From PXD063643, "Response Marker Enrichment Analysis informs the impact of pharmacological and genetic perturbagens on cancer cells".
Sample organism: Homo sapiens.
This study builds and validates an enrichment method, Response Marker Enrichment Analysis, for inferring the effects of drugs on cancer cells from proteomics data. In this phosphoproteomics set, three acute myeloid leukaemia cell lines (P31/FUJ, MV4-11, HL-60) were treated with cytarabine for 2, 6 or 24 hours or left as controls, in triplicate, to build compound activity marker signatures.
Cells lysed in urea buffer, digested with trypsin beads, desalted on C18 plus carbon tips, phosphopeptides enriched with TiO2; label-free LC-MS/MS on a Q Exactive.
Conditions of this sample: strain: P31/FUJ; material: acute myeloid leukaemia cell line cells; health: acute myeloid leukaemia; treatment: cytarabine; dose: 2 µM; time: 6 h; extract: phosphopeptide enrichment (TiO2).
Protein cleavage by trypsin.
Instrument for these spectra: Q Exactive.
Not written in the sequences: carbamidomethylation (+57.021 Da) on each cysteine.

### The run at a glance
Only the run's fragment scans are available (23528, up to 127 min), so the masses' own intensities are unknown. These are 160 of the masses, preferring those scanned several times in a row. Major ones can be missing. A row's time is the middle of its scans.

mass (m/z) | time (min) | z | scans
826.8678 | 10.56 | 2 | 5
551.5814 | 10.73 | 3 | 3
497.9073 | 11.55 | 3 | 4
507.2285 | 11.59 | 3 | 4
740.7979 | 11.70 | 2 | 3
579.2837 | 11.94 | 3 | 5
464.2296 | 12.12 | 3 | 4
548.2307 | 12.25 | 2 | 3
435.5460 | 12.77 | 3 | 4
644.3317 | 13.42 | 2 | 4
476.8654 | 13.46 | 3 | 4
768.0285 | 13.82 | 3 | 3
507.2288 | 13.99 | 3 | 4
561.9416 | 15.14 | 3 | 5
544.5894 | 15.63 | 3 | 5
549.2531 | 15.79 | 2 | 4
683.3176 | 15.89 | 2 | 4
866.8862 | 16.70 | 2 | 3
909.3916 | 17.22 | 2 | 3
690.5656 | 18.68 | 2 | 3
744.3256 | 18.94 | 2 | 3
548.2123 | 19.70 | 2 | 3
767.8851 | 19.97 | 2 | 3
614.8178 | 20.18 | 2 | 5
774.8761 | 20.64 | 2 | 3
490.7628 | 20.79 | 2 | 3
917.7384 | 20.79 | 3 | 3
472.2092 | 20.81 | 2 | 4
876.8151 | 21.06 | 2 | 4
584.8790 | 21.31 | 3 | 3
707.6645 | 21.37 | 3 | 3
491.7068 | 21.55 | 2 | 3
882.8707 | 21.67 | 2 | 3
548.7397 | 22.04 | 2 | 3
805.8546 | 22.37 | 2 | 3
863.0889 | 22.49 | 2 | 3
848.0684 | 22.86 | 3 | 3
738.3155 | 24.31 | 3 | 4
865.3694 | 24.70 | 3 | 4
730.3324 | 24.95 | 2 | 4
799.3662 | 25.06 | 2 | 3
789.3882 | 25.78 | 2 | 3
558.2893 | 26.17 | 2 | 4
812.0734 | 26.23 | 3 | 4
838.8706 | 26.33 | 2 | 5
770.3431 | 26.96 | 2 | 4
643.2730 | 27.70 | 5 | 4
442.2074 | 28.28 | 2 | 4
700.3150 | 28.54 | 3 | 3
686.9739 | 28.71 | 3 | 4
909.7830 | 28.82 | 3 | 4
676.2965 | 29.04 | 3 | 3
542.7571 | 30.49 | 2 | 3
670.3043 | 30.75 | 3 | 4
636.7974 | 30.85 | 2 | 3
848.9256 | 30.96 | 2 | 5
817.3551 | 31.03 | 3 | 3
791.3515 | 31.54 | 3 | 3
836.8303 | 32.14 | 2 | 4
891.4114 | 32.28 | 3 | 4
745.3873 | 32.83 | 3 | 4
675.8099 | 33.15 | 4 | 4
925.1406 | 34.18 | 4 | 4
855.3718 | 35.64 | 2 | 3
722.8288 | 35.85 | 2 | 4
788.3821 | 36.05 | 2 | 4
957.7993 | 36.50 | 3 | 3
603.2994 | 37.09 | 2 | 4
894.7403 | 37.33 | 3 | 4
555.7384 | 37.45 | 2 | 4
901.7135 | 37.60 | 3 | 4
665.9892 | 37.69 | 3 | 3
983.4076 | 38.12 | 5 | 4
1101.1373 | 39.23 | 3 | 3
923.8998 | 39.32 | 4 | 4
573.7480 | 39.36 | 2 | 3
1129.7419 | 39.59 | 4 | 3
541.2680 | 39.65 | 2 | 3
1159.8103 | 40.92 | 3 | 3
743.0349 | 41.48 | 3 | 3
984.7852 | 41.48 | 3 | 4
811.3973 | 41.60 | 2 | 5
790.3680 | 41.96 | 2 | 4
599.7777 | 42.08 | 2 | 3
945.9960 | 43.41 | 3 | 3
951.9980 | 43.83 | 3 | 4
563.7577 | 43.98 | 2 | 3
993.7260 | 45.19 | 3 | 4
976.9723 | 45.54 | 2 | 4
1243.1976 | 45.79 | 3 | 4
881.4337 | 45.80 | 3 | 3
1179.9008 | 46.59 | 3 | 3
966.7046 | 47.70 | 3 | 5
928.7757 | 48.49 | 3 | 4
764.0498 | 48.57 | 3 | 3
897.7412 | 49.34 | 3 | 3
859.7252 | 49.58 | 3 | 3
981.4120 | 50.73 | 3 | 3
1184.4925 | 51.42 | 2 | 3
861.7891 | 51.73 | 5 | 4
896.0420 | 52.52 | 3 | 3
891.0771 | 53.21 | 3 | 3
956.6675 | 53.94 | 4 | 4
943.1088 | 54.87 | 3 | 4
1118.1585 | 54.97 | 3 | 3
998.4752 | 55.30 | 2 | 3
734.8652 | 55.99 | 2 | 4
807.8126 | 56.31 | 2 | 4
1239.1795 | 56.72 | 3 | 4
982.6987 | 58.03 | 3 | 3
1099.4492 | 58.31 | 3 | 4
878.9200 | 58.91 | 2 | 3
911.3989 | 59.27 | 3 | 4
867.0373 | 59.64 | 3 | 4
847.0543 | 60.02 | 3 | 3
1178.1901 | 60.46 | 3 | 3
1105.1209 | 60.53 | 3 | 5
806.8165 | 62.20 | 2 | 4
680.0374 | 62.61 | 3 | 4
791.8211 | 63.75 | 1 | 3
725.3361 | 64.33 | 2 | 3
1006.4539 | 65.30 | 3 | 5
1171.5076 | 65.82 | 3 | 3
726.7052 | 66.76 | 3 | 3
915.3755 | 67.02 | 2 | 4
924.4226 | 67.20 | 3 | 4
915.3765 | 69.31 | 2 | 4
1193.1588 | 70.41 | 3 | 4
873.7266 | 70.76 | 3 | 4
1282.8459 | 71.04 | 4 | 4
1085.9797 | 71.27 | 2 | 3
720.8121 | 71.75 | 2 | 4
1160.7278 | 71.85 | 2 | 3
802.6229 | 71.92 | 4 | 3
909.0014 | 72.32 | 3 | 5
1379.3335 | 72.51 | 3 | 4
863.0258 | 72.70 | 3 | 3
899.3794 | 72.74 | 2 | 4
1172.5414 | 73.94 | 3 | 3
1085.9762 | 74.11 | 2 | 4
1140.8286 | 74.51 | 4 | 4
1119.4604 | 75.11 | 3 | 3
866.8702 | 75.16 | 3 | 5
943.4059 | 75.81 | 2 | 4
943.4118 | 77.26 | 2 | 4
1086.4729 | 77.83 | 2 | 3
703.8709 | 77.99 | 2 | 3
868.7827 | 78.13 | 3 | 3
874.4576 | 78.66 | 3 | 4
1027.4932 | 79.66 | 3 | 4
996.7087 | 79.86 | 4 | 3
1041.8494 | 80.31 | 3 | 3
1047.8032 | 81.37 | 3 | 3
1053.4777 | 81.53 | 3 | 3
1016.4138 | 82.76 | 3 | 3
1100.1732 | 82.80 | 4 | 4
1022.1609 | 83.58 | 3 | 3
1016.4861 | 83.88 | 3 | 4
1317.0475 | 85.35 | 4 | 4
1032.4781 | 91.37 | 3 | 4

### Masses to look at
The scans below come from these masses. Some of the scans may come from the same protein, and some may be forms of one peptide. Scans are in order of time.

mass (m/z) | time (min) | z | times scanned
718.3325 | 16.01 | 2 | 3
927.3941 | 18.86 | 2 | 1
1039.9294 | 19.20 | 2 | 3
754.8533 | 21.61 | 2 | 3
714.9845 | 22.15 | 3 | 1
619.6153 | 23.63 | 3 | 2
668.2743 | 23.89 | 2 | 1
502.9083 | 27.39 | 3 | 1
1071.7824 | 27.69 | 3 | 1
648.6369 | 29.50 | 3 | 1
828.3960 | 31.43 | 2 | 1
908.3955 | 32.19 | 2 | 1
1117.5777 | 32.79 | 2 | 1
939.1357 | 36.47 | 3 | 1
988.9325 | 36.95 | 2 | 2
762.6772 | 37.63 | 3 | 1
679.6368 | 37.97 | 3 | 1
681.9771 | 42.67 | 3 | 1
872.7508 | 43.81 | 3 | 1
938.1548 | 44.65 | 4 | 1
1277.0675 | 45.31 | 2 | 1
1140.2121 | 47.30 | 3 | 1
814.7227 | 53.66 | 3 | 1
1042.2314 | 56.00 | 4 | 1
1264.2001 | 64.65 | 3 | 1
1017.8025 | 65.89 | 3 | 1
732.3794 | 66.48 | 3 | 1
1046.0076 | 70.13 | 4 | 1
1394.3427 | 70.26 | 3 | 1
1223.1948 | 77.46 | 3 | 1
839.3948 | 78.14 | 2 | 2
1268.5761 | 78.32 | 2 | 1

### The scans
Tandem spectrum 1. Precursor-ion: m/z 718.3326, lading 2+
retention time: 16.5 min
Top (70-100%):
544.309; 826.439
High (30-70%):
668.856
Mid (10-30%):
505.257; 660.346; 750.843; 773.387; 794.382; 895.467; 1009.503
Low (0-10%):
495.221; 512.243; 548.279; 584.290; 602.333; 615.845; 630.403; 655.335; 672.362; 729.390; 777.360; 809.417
Assigned peaks: 544.31: y(5), 672.36: y(6), 729.39: y(7), 826.44: y(8), 655.34: y(6)-NH3, 809.42: y(8)-NH3, 895.47: y(9)-H3PO4, 1009.50: y(10)-H3PO4, 505.26: y(10)-H3PO4++, 584.29: y(12)-H3PO4++, 512.24: b(6)-H3PO4, 794.38: b(9)-H3PO4
Interpretation: LGASNS[Phospho]PGQPNSVK
Confidence in the match: very high
Other possibilities: none in contention
Source protein: RNA-binding protein 25 (RBM25, P49756)

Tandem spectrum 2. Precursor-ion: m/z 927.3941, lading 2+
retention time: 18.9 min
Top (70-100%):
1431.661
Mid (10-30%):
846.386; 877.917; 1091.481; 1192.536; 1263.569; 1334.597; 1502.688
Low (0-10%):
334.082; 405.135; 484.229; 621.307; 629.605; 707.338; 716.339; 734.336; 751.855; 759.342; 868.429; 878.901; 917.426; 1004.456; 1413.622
Assigned peaks: 759.34: y(7), 846.39: y(8), 917.43: y(9), 1004.46: y(10), 1091.48: y(11), 1192.54: y(12), 1263.57: y(13), 1334.60: y(14), 1431.66: y(15), 716.34: y(15)++, 1502.69: y(16), 751.86: y(16)++, 707.34: y(15)-H2O++, 334.08: b(3)-H2O
Interpretation: S[Phospho]PSAPAATSSASSSTSSYK
Confidence in the match: high
Other possibilities: none in contention
Source protein: Leucine-rich repeat-containing protein 41 (LRRC41, Q15345)

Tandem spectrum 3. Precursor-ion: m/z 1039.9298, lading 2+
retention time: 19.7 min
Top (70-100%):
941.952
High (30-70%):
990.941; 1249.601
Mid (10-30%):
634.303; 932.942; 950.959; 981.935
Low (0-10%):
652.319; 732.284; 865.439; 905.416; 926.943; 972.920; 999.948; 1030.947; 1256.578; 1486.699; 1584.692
Assigned peaks: 865.44: y(9), 1249.60: y(13), 1584.69: y(16), 1486.70: y(16)-H3PO4, 905.42: y(18)-H3PO4++, 732.28: b(7)-H3PO4, 990.94: prec-H3PO4++
Interpretation: GNS[Phospho]RPGT[Phospho]PSAEGGSTSSTLR
Confidence in the match: low
Other possibilities: none in contention
Source protein: General transcription factor IIF subunit 1 (GTF2F1, P35269), if the peptide is right

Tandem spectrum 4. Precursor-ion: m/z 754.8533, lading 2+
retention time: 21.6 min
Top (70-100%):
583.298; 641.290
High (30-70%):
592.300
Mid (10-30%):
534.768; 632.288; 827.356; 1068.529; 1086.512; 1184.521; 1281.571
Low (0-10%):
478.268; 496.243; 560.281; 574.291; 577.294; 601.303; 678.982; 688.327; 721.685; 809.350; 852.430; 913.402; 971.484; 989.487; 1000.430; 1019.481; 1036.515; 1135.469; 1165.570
Assigned peaks: 913.40: y(9), 1000.43: y(10), 1184.52: y(12), 1281.57: y(13), 641.29: y(13)++, 989.49: y(11)-H3PO4, 592.30: y(13)-H3PO4++, 632.29: y(13)-H2O++
Interpretation: INPPSSGGTSSS[Phospho]PIK
Confidence in the match: low
Other possibilities: INPPSSGGTSS[Phospho]SPIK - very low; INPPSSGGTS[Phospho]SSPIK - very low; INPPSSGGT[Phospho]SSSPIK - very low
These differ only in where the modification sits.
Source protein: POU domain, class 2, transcription factor 1 (POU2F1, P14859)

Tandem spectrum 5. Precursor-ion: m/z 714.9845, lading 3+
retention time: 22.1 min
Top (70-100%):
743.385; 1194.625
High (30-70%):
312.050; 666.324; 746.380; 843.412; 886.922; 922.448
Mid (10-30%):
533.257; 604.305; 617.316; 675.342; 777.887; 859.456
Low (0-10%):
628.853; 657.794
Assigned peaks: 604.31: y(6), 675.34: y(7), 746.38: y(8), 859.46: y(9), 1194.63: y(12), 743.39: y(15)++, 777.89: y(16)-H3PO4++, 843.41: y(17)-H3PO4++, 886.92: y(18)-H3PO4++, 922.45: y(19)-H3PO4++
Interpretation: NSASMS[Phospho]PGHPTHLAAAASAER
Confidence in the match: very high
Other possibilities: none in contention
Source protein: Nuclear receptor corepressor 1 (NCOR1, O75376)

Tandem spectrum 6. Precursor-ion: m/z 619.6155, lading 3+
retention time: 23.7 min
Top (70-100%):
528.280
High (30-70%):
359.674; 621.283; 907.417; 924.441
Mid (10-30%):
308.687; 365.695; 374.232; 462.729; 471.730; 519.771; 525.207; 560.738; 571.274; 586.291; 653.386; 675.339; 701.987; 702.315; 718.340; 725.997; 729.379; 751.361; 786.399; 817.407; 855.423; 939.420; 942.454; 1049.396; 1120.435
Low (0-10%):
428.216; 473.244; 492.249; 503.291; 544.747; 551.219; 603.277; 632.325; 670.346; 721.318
Assigned peaks: 632.33: y(6), 729.38: y(7), 786.40: y(8), 492.25: b(4), 621.28: b(5), 718.34: b(6), 359.67: b(6)++, 817.41: b(7), 855.42: y(9)-H3PO4, 428.22: y(9)-H3PO4++, 942.45: y(10)-H3PO4, 471.73: y(10)-H3PO4++, 603.28: b(5)-H2O
Interpretation: FSKEEPVSS[Phospho]GPEEAVGK
Confidence in the match: high
Other possibilities: none in contention
Source protein: Nucleolar protein 56 (NOP56, O00567)

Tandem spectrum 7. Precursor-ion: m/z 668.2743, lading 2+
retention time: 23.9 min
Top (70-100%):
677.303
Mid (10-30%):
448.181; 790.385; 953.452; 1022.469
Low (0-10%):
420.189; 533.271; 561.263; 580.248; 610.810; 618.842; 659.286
Assigned peaks: 580.25: y(5), 677.30: y(6), 790.39: y(7), 953.45: y(8), 659.29: y(6)-H2O, 1022.47: y(9)-H3PO4, 448.18: b(4)-H3PO4, 561.26: b(5)-H3PO4
Interpretation: SQS[Phospho]YIPTSGCR
Confidence in the match: high
Other possibilities: S[Phospho]QSYIPTSGCR - very low
These differ only in where the modification sits.
Source protein: Pleckstrin homology domain-containing family A member 2 (PLEKHA2, Q9HB19)

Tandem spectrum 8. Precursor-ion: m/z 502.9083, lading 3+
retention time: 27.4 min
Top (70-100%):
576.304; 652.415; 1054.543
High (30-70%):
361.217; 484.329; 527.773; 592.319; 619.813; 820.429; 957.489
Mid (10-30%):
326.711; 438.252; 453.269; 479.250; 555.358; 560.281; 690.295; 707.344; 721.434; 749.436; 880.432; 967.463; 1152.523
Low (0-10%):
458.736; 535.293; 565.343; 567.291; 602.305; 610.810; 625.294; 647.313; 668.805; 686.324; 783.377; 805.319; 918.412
Assigned peaks: 690.30: y(6), 805.32: y(7), 918.41: y(8), 1152.52: y(10), 625.29: y(11)++, 668.81: y(12)++, 438.25: y(4)-H3PO4, 535.29: y(5)-H3PO4, 592.32: y(6)-H3PO4, 707.34: y(7)-H3PO4, 820.43: y(8)-H3PO4, 957.49: y(9)-H3PO4, 479.25: y(9)-H3PO4++, 1054.54: y(10)-H3PO4, 527.77: y(10)-H3PO4++, 576.30: y(11)-H3PO4++, 619.81: y(12)-H3PO4++, 560.28: int. PPHLD
Interpretation: AVSPPHLDGPPS[Phospho]PR
Confidence in the match: very high
Other possibilities: none in contention
Source protein: Protein PML (PML, P29590)

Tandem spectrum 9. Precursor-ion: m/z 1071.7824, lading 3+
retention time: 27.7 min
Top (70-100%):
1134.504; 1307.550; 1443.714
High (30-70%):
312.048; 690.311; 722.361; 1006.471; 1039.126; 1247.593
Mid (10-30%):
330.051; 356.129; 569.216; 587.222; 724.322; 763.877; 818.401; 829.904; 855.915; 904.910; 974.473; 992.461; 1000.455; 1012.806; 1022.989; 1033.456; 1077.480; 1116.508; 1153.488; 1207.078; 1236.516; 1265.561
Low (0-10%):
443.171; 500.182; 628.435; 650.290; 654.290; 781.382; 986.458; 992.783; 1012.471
Assigned peaks: 690.31: y(6), 818.40: y(7), 1077.48: y(10), 1134.50: y(11), 1247.59: y(12), 1443.71: y(14), 722.36: y(14)++, 904.91: y(17)++, 443.17: b(4), 500.18: b(5), 587.22: b(6), 1116.51: y(11)-H2O, 763.88: y(15)-H3PO4++, 855.92: y(17)-H3PO4++, 569.22: b(6)-H2O, 1236.52: b(14)-H3PO4, 1307.55: b(15)-H3PO4, 1039.13: prec-H3PO4+++
Interpretation: SHMSGSPGPGGS[Phospho]NTAPST[Phospho]PVIGGSDKPGMEEK
Confidence in the match: low
Other possibilities: SHMSGSPGPGGSNT[Phospho]APST[Phospho]PVIGGSDKPGMEEK - very low; SHMSGS[Phospho]PGPGGSNTAPST[Phospho]PVIGGSDKPGMEEK - very low
These differ only in where the modification sits.
Source protein: Extended synaptotagmin-2 (ESYT2, A0FGR8)

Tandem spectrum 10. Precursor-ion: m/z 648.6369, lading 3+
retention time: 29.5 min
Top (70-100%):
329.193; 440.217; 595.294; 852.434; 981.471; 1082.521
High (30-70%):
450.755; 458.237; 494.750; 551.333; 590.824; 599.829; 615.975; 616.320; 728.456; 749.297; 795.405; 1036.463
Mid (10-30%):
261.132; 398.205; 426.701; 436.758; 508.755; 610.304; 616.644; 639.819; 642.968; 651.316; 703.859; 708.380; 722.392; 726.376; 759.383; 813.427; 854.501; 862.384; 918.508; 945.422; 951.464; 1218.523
Assigned peaks: 329.19: y(3), 458.24: y(4), 595.29: y(5), 708.38: y(6), 795.41: y(7), 398.21: y(7)++, 852.43: y(8), 981.47: y(9), 1082.52: y(10), 703.86: y(13)++, 749.30: b(6), 862.38: b(7), 651.32: b(6)-H3PO4, 945.42: b(8)-H2O, 1218.52: b(11)-H2O, 759.38: b(14)-H3PO4++, 615.98: prec-H3PO4+++, 642.97: prec-NH3+++
Interpretation: DRS[Phospho]VPNLTEGSLHEPGR
Confidence in the match: very high
Other possibilities: none in contention
Source protein: Ankyrin repeat domain-containing protein 27 (ANKRD27, Q96NW4)

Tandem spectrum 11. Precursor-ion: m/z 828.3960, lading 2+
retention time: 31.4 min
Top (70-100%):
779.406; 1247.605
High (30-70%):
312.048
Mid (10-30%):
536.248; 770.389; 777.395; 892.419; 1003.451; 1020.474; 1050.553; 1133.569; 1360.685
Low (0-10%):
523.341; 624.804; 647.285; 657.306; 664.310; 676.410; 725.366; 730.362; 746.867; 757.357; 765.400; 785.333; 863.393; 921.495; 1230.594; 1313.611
Assigned peaks: 536.25: y(5), 664.31: y(6), 777.40: y(7), 892.42: y(8), 1020.47: y(9), 1133.57: y(10), 1247.61: y(11), 1360.69: y(12), 624.80: b(11)++, 647.29: y(6)-NH3, 1003.45: y(9)-NH3, 1230.59: b(11)-H2O, 779.41: prec-H3PO4++
Interpretation: S[Phospho]KINLQDLQGACTK
Confidence in the match: very high
Other possibilities: none in contention
Source protein: 3-hydroxy-3-methylglutaryl-coenzyme A reductase (HMGCR, P04035)

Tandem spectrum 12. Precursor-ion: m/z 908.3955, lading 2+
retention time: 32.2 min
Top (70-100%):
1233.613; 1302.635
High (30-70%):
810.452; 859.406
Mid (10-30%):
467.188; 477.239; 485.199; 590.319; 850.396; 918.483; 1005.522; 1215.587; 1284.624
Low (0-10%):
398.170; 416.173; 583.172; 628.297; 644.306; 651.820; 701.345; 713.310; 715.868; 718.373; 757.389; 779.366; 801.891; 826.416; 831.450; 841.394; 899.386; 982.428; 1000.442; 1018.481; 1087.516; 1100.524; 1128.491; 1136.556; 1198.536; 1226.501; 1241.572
Assigned peaks: 477.24: y(4), 590.32: y(5), 718.37: y(6), 831.45: y(7), 918.48: y(8), 1005.52: y(9), 1136.56: y(10), 1233.61: y(11), 416.17: b(4), 583.17: b(5), 701.35: y(6)-NH3, 1215.59: y(11)-H2O, 1302.64: y(12)-H3PO4, 651.82: y(12)-H3PO4++, 715.87: y(13)-H3PO4++, 801.89: y(15)-H3PO4++, 398.17: b(4)-H2O, 485.20: b(5)-H3PO4, 1000.44: b(10)-H3PO4, 1128.49: b(11)-H3PO4, 1241.57: b(12)-H3PO4, 859.41: prec-H3PO4++, 899.39: prec-H2O++, 644.31: int. PMSSLQ
Interpretation: DGDKS[Phospho]PMSSLQISNEK
Confidence in the match: very high
Other possibilities: none in contention
Source protein: Death domain-associated protein 6 (DAXX, Q9UER7)

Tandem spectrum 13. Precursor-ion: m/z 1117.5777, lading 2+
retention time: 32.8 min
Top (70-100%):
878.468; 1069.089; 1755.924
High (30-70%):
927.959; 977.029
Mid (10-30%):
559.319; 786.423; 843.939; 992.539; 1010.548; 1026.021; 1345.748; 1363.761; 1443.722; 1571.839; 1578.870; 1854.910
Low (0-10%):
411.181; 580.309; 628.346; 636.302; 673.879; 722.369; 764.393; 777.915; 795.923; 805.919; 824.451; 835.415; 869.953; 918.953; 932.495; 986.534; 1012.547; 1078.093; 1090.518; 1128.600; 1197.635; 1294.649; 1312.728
Assigned peaks: 1090.52: y(10), 1443.72: y(13), 722.37: y(13)++, 835.42: y(15)++, 1312.73: b(13), 824.45: y(8)-H3PO4, 992.54: y(10)-H3PO4, 1345.75: y(13)-H3PO4, 1571.84: y(15)-H3PO4, 786.42: y(15)-H3PO4++, 1755.92: y(17)-H3PO4, 878.47: y(17)-H3PO4++, 918.95: y(17)-NH3++, 580.31: int. PEPQK, 636.30: int. PSPEPQ
Interpretation: LAPVPSPEPQKPAPVS[Phospho]PESVK
Confidence in the match: high
Other possibilities: none in contention
Source protein: Chromosome alignment-maintaining phosphoprotein 1 (CHAMP1, Q96JM3)

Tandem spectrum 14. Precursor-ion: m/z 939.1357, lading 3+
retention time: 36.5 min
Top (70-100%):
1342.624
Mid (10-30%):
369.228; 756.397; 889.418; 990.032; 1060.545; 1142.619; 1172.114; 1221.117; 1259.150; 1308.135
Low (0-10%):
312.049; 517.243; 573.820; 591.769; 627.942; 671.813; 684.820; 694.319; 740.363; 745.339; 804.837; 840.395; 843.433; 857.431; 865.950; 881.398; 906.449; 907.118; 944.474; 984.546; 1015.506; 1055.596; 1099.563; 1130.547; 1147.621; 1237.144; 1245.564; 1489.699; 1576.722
Assigned peaks: 369.23: y(3), 984.55: y(9), 1055.60: y(10), 1142.62: y(11), 990.03: y(20)++, 1221.12: y(24)++, 1308.14: y(26)++, 1172.11: y(24)-H3PO4++, 1259.15: y(26)-H3PO4++
Interpretation: TVSSPPTS[Phospho]PRPGSAATVSASTSNIIPPR
Confidence in the match: moderate
Other possibilities: TVSSPPT[Phospho]SPRPGSAATVSASTSNIIPPR - very low
These differ only in where the modification sits.
Source protein: Signal recognition particle subunit SRP72 (SRP72, O76094)

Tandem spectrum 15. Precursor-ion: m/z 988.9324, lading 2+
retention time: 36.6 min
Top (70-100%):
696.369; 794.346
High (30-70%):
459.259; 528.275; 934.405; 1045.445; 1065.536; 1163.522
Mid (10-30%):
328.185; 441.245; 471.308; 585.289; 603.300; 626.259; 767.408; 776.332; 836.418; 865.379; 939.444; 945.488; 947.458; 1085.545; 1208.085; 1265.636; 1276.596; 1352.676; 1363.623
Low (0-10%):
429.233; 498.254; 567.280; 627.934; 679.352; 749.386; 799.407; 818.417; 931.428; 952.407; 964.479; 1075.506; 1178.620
Assigned peaks: 459.26: y(4), 626.26: y(5), 794.35: y(7), 865.38: y(8), 328.19: b(3), 429.23: b(4), 603.30: b(6), 945.49: b(9), 441.25: y(4)-H2O, 528.28: y(5)-H3PO4, 696.37: y(7)-H3PO4, 776.33: y(7)-H2O, 767.41: y(8)-H3PO4, 934.41: y(9)-H3PO4, 1163.52: y(11)-H3PO4, 1276.60: y(12)-H3PO4, 1363.62: y(13)-H3PO4, 498.25: b(5)-H2O, 585.29: b(6)-H2O, 799.41: b(8)-H2O, 1085.55: b(11)-H3PO4
Interpretation: VLDTSSLTQS[Phospho]APAS[Phospho]PTNK
Confidence in the match: moderate
Other possibilities: VLDTSSLT[Phospho]QSAPAS[Phospho]PTNK - very low
These differ only in where the modification sits.
Source protein: Regulatory-associated protein of mTOR (RPTOR, Q8N122)

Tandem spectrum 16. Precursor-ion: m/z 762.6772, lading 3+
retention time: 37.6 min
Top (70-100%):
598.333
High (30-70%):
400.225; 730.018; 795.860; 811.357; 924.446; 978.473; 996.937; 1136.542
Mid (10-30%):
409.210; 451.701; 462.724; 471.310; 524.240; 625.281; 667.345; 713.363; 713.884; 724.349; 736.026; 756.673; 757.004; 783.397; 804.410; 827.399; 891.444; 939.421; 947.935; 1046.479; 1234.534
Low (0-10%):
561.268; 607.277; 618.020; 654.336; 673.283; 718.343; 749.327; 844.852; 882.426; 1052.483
Assigned peaks: 400.23: y(3), 598.33: y(5), 451.70: y(7)++, 1234.53: y(11), 939.42: y(16)++, 996.94: y(17)++, 1046.48: y(18)++, 409.21: b(4), 524.24: b(5), 625.28: b(6), 811.36: b(7), 924.45: b(8), 844.85: b(15)++, 667.35: y(6)-H3PO4, 804.41: y(7)-H3PO4, 891.44: y(8)-H3PO4, 978.47: y(9)-H3PO4, 1136.54: y(11)-H3PO4, 673.28: y(12)-NH3++, 947.94: y(17)-H3PO4++, 607.28: b(6)-H2O, 795.86: b(15)-H3PO4++, 730.02: prec-H3PO4+++, 756.67: prec-H2O+++, 757.00: prec-NH3+++
Interpretation: PPVDDTWLQSASSHS[Phospho]PTPQR
Confidence in the match: very high
Other possibilities: none in contention
Source protein: Dynamin-2 (DNM2, P50570)

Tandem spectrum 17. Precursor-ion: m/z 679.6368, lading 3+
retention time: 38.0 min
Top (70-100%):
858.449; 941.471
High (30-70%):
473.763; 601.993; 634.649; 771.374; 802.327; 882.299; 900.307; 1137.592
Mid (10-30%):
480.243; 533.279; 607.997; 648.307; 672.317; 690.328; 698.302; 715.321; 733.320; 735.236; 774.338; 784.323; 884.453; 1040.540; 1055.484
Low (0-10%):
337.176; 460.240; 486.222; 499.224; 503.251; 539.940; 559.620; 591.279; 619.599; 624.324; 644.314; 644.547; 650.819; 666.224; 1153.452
Assigned peaks: 480.24: y(4), 771.37: y(6), 884.45: y(7), 941.47: y(8), 1040.54: y(9), 1137.59: y(10), 900.31: b(8), 1153.45: b(11), 591.28: y(5)-NH3, 499.22: b(5)-H3PO4, 666.22: b(6)-H2O, 802.33: b(8)-H3PO4, 882.30: b(8)-H2O, 1055.48: b(11)-H3PO4
Interpretation: RSDS[Phospho]ASSEPVGIYQGFEK
Confidence in the match: low
Other possibilities: RS[Phospho]DSASSEPVGIYQGFEK - very low; RSDSAS[Phospho]SEPVGIYQGFEK - very low
These differ only in where the modification sits.
Source protein: Protein kinase C delta type (PRKCD, Q05655)

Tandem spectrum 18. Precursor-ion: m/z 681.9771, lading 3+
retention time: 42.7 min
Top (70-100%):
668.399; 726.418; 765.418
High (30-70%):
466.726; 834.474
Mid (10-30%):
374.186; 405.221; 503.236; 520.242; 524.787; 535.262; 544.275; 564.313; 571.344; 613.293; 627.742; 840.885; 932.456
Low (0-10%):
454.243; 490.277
Assigned peaks: 571.34: y(5), 668.40: y(6), 932.46: y(8), 466.73: y(8)++, 405.22: b(3), 834.47: y(8)-H3PO4, 613.29: b(5)-H2O
Interpretation: EKFPEFCSSPS[Phospho]PPVEVK
Confidence in the match: high
Other possibilities: none in contention
Source protein: Integrator complex subunit 3 (INTS3, Q68E01)

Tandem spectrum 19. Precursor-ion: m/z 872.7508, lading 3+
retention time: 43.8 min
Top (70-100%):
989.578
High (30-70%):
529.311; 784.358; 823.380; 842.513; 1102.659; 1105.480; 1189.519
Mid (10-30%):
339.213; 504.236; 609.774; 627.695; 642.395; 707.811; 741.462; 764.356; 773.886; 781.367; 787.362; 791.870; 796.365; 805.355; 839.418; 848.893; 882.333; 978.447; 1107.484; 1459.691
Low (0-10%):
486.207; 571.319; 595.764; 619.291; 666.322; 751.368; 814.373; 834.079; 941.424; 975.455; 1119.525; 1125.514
Assigned peaks: 529.31: y(4), 642.40: y(5), 741.46: y(6), 842.51: y(7), 989.58: y(8), 1102.66: y(9), 1189.52: b(11)-H3PO4, 707.81: b(13)-H3PO4++, 764.36: b(14)-H3PO4++
Interpretation: KIEEAM[Oxidation]DGSET[Phospho]PQLFTVLPEKR at M+2
Confidence in the match: moderate
Other possibilities: KIEEAM[Oxidation]DGS[Phospho]ETPQLFTVLPEKR at M+2 - very low
These differ only in where the modification sits.
Source protein: Splicing factor 3B subunit 2 (SF3B2, Q13435)

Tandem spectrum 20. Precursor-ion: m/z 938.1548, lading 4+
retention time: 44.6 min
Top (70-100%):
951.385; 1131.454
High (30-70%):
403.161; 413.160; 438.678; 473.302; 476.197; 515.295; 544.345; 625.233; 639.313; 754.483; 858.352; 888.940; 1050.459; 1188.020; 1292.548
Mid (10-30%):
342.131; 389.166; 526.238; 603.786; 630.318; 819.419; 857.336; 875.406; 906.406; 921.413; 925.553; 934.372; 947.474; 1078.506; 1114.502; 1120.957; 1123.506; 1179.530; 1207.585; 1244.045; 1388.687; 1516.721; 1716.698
Assigned peaks: 473.30: y(4), 544.35: y(5), 754.48: y(7), 925.55: y(9), 1207.59: y(11), 921.41: y(16)++, 1123.51: y(30)+++, 625.23: b(5), 951.39: b(9), 1050.46: b(10), 1516.72: y(14)-H3PO4, 1188.02: y(21)-H3PO4++, 1292.55: y(22)-NH3++, 934.37: b(9)-NH3
Interpretation: YM[Oxidation]AENPTAGVVQEEEEDNLEYDS[Phospho]DGNPIAPTKK
Confidence in the match: high
Other possibilities: none in contention
Source protein: ATP-dependent RNA helicase DDX42 (DDX42, Q86XP3)

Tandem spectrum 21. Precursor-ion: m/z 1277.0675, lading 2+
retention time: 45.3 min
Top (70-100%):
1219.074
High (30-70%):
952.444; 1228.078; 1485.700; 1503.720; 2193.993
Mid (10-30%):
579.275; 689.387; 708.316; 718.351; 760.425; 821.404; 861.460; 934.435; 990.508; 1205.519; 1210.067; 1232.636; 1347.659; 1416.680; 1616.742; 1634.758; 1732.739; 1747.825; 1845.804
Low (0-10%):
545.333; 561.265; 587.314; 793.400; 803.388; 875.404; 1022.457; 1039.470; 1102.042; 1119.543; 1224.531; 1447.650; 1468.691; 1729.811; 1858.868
Assigned peaks: 545.33: y(5), 689.39: y(7), 760.43: y(8), 861.46: y(9), 990.51: y(10), 1119.54: y(11), 1232.64: y(12), 1347.66: y(13), 1732.74: y(16), 1845.80: y(17), 579.28: b(5), 708.32: b(6), 821.40: b(7), 952.44: b(8), 1039.47: b(9), 1416.68: y(14)-H3PO4, 1503.72: y(15)-H3PO4, 1634.76: y(16)-H3PO4, 1747.83: y(17)-H3PO4, 1224.53: y(22)-H2O++, 561.27: b(5)-H2O, 803.39: b(7)-H2O, 934.44: b(8)-H2O, 1022.46: b(9)-NH3, 1228.08: prec-H3PO4++
Interpretation: SFSKEELMSS[Phospho]DLEETAGSTSIPK
Confidence in the match: very high
Other possibilities: none in contention
Source protein: Nucleolar protein 56 (NOP56, O00567)

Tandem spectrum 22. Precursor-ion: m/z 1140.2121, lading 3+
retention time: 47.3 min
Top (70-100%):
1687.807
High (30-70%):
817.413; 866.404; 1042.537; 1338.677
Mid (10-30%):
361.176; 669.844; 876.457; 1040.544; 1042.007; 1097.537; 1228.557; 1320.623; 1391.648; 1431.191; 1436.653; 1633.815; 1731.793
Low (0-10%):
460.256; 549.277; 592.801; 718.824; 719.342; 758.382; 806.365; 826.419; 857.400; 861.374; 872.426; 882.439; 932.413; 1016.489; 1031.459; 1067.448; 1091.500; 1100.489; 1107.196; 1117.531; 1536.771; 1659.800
Assigned peaks: 876.46: y(7), 1436.65: y(13), 718.82: y(13)++, 1731.79: y(16), 866.40: y(16)++, 460.26: b(5), 882.44: b(9), 1320.62: b(13), 1391.65: b(14), 1687.81: b(17), 1117.53: b(23)++, 592.80: y(11)-H3PO4++, 1338.68: y(13)-H3PO4, 669.84: y(13)-H3PO4++, 1536.77: y(15)-H3PO4, 1633.82: y(16)-H3PO4, 817.41: y(16)-H3PO4++, 857.40: y(16)-H2O++, 1431.19: y(28)-H3PO4++, 1659.80: a(17)
Interpretation: AFAAVPTSHPPEDAPAQPPTPGPAAS[Phospho]PEQLSFR
Confidence in the match: high
Other possibilities: none in contention
Source protein: Protein scribble homolog (SCRIB, Q14160)

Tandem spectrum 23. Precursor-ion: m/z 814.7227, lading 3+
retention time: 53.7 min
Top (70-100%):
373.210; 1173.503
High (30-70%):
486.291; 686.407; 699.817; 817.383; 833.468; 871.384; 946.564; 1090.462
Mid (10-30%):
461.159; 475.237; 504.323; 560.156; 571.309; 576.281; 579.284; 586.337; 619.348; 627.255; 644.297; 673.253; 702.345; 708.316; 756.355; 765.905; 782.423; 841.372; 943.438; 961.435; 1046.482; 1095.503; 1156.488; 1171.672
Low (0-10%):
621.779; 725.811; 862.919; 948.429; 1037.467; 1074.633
Assigned peaks: 373.21: y(3), 486.29: y(4), 686.41: y(6), 833.47: y(7), 946.56: y(8), 1074.63: y(9), 1171.67: y(10), 586.34: y(10)++, 571.31: b(5), 702.35: b(6), 817.38: b(7), 961.44: b(9), 1090.46: b(10), 943.44: b(9)-H2O, 1173.50: b(11)-H3PO4, 699.82: b(13)-H3PO4++, 756.36: b(14)-H3PO4++
Interpretation: KIEEAMDGSET[Phospho]PQLFTVLPEK
Confidence in the match: high
Other possibilities: none in contention
Source protein: Splicing factor 3B subunit 2 (SF3B2, Q13435)

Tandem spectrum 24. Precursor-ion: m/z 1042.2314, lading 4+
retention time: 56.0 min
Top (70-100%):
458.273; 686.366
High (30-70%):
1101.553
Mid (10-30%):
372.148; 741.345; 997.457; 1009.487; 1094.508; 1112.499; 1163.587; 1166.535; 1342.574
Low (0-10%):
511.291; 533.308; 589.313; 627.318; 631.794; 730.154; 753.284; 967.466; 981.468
Assigned peaks: 458.27: y(4), 589.31: y(5), 686.37: y(6), 372.15: b(3), 997.46: b(9), 1342.57: y(12)-H3PO4
Interpretation: QNEPGLQTEDVQKPPLQM[Oxidation]DNSVFLDDDS[Phospho]NQPMPVSR at M+1
Confidence in the match: low
Other possibilities: QNEPGLQTEDVQKPPLQM[Oxidation]DNS[Phospho]VFLDDDSNQPMPVSR at M+1 - very low
These differ only in where the modification sits.
Source protein: UPF0688 protein C1orf174 (C1orf174, Q8IYL3), if the peptide is right

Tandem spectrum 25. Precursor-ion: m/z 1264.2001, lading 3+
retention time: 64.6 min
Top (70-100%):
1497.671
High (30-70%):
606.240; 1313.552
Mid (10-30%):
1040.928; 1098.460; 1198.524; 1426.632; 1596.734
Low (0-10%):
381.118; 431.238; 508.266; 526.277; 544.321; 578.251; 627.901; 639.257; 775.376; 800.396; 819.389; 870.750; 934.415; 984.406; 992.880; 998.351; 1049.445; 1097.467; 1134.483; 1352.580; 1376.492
Assigned peaks: 431.24: y(3), 544.32: y(4), 819.39: y(6), 934.42: y(7), 1097.47: y(8), 1134.48: y(18)++, 526.28: b(5), 1376.49: y(10)-NH3, 508.27: b(5)-H2O, 992.88: b(18)-NH3++, 1049.45: b(19)-NH3++, 1098.46: b(20)-H2O++
Interpretation: GRSPQPPAEEDEDDFDDTLVAIDT[Phospho]YN[Deamidated]CDLHFK
Confidence in the match: very low
Other possibilities: GRS[Phospho]PQPPAEEDEDDFDDTLVAIDTYNCDLHFK at M+1 - very low; GRSPQPPAEEDEDDFDDTLVAIDT[Phospho]YNCDLHFK at M+1 - very low
Source protein: Heterogeneous nuclear ribonucleoprotein U-like protein 1 (HNRNPUL1, Q9BUJ2), if the peptide is right

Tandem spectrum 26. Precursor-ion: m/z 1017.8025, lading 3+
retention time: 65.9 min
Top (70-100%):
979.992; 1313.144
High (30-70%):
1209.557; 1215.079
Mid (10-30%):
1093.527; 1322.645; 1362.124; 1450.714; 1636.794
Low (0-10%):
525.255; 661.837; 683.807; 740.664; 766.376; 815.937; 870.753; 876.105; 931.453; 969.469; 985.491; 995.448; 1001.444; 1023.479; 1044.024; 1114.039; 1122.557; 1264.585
Assigned peaks: 1023.48: y(8), 1209.56: y(10), 1322.65: y(11), 661.84: y(11)++, 1450.71: y(12), 1636.79: y(13), 931.45: y(15)++, 979.99: y(16)++, 1362.12: y(24)++, 1093.53: y(19)-H3PO4++, 1215.08: y(22)-H3PO4++, 1313.14: y(24)-H3PO4++, 995.45: b(12)-H3PO4
Interpretation: SPGSPVGEGTGS[Phospho]PPKWQIGEQEFEALMR
Confidence in the match: moderate
Other possibilities: SPGSPVGEGT[Phospho]GSPPKWQIGEQEFEALMR - very low
These differ only in where the modification sits.
Source protein: Alpha-adducin (ADD1, P35611)

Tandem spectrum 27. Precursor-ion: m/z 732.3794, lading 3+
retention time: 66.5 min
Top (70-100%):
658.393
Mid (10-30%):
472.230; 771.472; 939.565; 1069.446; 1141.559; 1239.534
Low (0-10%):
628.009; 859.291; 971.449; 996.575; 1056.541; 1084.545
Assigned peaks: 658.39: y(6), 771.47: y(7), 939.57: y(9), 996.58: y(10), 859.29: b(7)-NH3, 1069.45: b(9)-NH3, 1239.53: b(11)-NH3
Interpretation: QDDS[Phospho]PPRPIIGPALPPGFIK
Confidence in the match: low
Other possibilities: none in contention
Source protein: GPALPP motifs-containing protein 1 (GPALPP1, Q8IXQ4), if the peptide is right

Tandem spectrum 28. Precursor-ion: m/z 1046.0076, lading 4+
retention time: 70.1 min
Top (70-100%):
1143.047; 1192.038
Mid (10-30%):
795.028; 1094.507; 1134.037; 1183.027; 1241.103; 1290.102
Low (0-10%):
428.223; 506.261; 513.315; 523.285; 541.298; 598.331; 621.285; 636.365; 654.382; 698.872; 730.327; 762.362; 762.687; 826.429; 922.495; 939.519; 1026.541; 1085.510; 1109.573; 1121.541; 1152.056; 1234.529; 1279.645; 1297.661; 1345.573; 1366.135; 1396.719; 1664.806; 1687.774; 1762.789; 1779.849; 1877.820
Assigned peaks: 598.33: y(5), 1234.53: y(11), 1762.79: y(15), 1877.82: y(16), 730.33: y(19)+++, 1192.04: y(21)++, 795.03: y(21)+++, 1290.10: y(23)++, 541.30: b(5), 654.38: b(6), 826.43: b(8), 939.52: b(9), 1026.54: b(10), 1664.81: y(15)-H3PO4, 1779.85: y(16)-H3PO4, 1143.05: y(21)-H3PO4++, 1183.03: y(21)-H2O++, 1241.10: y(23)-H3PO4++, 523.29: b(5)-H2O, 636.37: b(6)-H2O, 922.50: b(9)-NH3, 1109.57: b(11)-H2O, 1297.66: b(13)-H2O, 1396.72: b(14)-H2O, 506.26: int. PPPVD, 621.29: int. PPPVDD
Interpretation: EALNIIGDISTSTVSTPVPPPVDDTWLQSASSHS[Phospho]PTPQR
Confidence in the match: low
Other possibilities: EALNIIGDISTSTVSTPVPPPVDDTWLQSASS[Phospho]HSPTPQR - very low; EALNIIGDISTSTVSTPVPPPVDDTWLQSAS[Phospho]SHSPTPQR - very low; EALNIIGDISTSTVSTPVPPPVDDTWLQS[Phospho]ASSHSPTPQR - very low
These differ only in where the modification sits.
Source protein: Dynamin-2 (DNM2, P50570)

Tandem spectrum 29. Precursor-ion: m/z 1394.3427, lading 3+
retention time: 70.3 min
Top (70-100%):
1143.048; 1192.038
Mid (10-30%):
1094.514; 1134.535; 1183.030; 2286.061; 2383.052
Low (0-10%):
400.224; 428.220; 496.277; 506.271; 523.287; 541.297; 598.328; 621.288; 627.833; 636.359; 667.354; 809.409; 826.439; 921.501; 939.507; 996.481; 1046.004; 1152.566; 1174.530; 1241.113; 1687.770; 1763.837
Assigned peaks: 400.22: y(3), 598.33: y(5), 996.48: y(9), 2286.06: y(20), 2383.05: y(21), 1192.04: y(21)++, 428.22: b(4), 541.30: b(5), 826.44: b(8), 939.51: b(9), 667.35: y(6)-H2O, 1046.00: y(19)-H3PO4++, 1094.51: y(20)-H3PO4++, 1143.05: y(21)-H3PO4++, 1183.03: y(21)-H2O++, 1241.11: y(23)-H3PO4++, 523.29: b(5)-H2O, 636.36: b(6)-H2O, 809.41: b(8)-NH3, 921.50: b(9)-H2O, 621.29: int. PPPVDD
Interpretation: EALNIIGDISTSTVSTPVPPPVDDTWLQS[Phospho]ASSHSPTPQR
Confidence in the match: low
Other possibilities: EALNIIGDISTSTVSTPVPPPVDDTWLQSASSHS[Phospho]PTPQR - very low; EALNIIGDISTSTVSTPVPPPVDDT[Phospho]WLQSASSHSPTPQR - very low
These differ only in where the modification sits.
Source protein: Dynamin-2 (DNM2, P50570)

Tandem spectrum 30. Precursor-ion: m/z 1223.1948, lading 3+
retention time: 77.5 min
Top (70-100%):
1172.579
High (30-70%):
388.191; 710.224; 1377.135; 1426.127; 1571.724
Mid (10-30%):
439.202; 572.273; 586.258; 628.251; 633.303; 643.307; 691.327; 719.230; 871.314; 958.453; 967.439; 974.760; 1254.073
Assigned peaks: 572.27: y(4), 643.31: y(5), 958.45: y(8), 1172.58: y(10), 719.23: b(12)++, 710.22: b(12)-H2O++
Interpretation: HDSEQDNS[Phospho]DNNTIFVQGLGENVTIESVADYFK at M+2
Confidence in the match: very low
Other possibilities: HDS[Phospho]EQDNSDNNTIFVQGLGENVTIESVADYFK at M+2 - very low; HDSEQDNSDNNT[Phospho]IFVQGLGEN[Deamidated]VTIESVADYFK at M+1 - very low; HDSEQDNSDNNT[Phospho]IFVQGLGENVTIESVADYFK at M+2 - very low
Source protein: RNA-binding protein FUS (FUS, P35637), if the peptide is right

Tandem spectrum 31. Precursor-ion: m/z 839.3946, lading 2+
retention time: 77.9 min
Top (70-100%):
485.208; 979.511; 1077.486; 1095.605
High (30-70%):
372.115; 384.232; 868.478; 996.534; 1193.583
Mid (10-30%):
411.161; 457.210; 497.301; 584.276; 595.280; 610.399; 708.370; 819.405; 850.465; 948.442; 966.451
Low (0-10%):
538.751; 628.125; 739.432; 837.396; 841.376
Assigned peaks: no ion series assigned
Interpretation: no reliable match

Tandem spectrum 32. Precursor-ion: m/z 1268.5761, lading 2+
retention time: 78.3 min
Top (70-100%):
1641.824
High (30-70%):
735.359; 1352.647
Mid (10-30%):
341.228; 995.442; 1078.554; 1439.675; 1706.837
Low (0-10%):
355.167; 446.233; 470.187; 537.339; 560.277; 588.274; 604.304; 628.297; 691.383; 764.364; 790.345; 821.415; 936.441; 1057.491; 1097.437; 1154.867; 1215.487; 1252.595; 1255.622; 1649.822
Assigned peaks: 995.44: y(8), 628.30: y(10)++, 1352.65: y(11), 1439.68: y(12), 1649.82: y(14), 1706.84: y(15), 1097.44: b(9)
Interpretation: YIS[Phospho]QEEGPLSPFLGQLDEDYR
Confidence in the match: moderate
Other possibilities: Y[Phospho]ISQEEGPLSPFLGQLDEDYR - very low
These differ only in where the modification sits.
Source protein: Zinc finger protein 318 (ZNF318, Q5VUA4)

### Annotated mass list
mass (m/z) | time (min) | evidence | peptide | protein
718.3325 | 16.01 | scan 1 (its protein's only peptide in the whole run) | LGASNS[Phospho]PGQPNSVK | RBM25 (rests on one peptide)
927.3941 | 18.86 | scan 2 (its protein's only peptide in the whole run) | S[Phospho]PSAPAATSSASSSTSSYK | LRRC41 (rests on one peptide)
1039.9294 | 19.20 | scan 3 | GNS[Phospho]RPGT[Phospho]PSAEGGSTSSTLR (uncertain) | GTF2F1, if the peptide is right
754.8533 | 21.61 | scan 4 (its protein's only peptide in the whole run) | INPPSSGGTSSS[Phospho]PIK (site uncertain) | POU2F1 (rests on one peptide)
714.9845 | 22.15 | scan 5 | NSASMS[Phospho]PGHPTHLAAAASAER | NCOR1
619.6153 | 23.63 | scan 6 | FSKEEPVSS[Phospho]GPEEAVGK | NOP56
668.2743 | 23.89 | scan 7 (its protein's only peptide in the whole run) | SQS[Phospho]YIPTSGCR (site uncertain) | PLEKHA2 (rests on one peptide)
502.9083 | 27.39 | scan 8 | AVSPPHLDGPPS[Phospho]PR | PML
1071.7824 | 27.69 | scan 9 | SHMSGSPGPGGS[Phospho]NTAPST[Phospho]PVIGGSDKPGMEEK (site uncertain) | ESYT2
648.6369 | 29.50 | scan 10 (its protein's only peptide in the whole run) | DRS[Phospho]VPNLTEGSLHEPGR | ANKRD27 (rests on one peptide)
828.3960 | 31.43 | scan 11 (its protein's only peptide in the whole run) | S[Phospho]KINLQDLQGACTK | HMGCR (rests on one peptide)
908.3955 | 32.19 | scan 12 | DGDKS[Phospho]PMSSLQISNEK | DAXX
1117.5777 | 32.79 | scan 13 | LAPVPSPEPQKPAPVS[Phospho]PESVK | CHAMP1
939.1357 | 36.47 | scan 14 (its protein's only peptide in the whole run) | TVSSPPTS[Phospho]PRPGSAATVSASTSNIIPPR (site uncertain) | SRP72 (rests on one peptide)
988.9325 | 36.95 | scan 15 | VLDTSSLTQS[Phospho]APAS[Phospho]PTNK (site uncertain) | RPTOR
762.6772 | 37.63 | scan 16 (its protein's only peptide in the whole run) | PPVDDTWLQSASSHS[Phospho]PTPQR | DNM2 (rests on one peptide)
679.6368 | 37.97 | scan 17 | RSDS[Phospho]ASSEPVGIYQGFEK (site uncertain) | PRKCD
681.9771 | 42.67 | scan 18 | EKFPEFCSSPS[Phospho]PPVEVK | INTS3
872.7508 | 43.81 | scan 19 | KIEEAM[Oxidation]DGSET[Phospho]PQLFTVLPEKR at M+2 (site uncertain) | SF3B2
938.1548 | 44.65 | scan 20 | YM[Oxidation]AENPTAGVVQEEEEDNLEYDS[Phospho]DGNPIAPTKK | DDX42
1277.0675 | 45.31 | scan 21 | SFSKEELMSS[Phospho]DLEETAGSTSIPK | NOP56
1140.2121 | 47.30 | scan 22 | AFAAVPTSHPPEDAPAQPPTPGPAAS[Phospho]PEQLSFR | SCRIB
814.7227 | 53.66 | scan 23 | KIEEAMDGSET[Phospho]PQLFTVLPEK | SF3B2
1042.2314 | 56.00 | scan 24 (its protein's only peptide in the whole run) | QNEPGLQTEDVQKPPLQM[Oxidation]DNSVFLDDDS[Phospho]NQPMPVSR at M+1 (uncertain) | C1orf174, if the peptide is right (rests on one peptide)
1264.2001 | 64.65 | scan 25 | GRSPQPPAEEDEDDFDDTLVAIDT[Phospho]YN[Deamidated]CDLHFK (only a guess) | HNRNPUL1, if the peptide is right
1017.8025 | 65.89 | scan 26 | SPGSPVGEGTGS[Phospho]PPKWQIGEQEFEALMR (site uncertain) | ADD1
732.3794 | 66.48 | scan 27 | QDDS[Phospho]PPRPIIGPALPPGFIK (uncertain) | GPALPP1, if the peptide is right
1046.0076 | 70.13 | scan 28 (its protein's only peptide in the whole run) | EALNIIGDISTSTVSTPVPPPVDDTWLQSASSHS[Phospho]PTPQR (site uncertain) | DNM2 (rests on one peptide)
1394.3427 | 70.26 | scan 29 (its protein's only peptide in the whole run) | EALNIIGDISTSTVSTPVPPPVDDTWLQS[Phospho]ASSHSPTPQR (site uncertain) | DNM2 (rests on one peptide)
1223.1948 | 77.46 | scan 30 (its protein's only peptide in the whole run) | HDSEQDNS[Phospho]DNNTIFVQGLGENVTIESVADYFK at M+2 (only a guess) | FUS, if the peptide is right (rests on one peptide)
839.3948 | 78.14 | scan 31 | unlabelled | -
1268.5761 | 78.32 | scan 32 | YIS[Phospho]QEEGPLSPFLGQLDEDYR (site uncertain) | ZNF318

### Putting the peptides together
- Scans 6 and 21: 2 peptides of Nucleolar protein 56 (NOP56, O00567). These scans cover residues 511-533 and 562-578 of its 594 residues.
- Scans 16, 28 and 29: 2 peptides of Dynamin-2 (DNM2, P50570). These scans cover residues 731-769 of its 870 residues.
- Scans 19 and 23: 2 peptides of Splicing factor 3B subunit 2 (SF3B2, Q13435). These scans cover residues 770-791 of its 895 residues.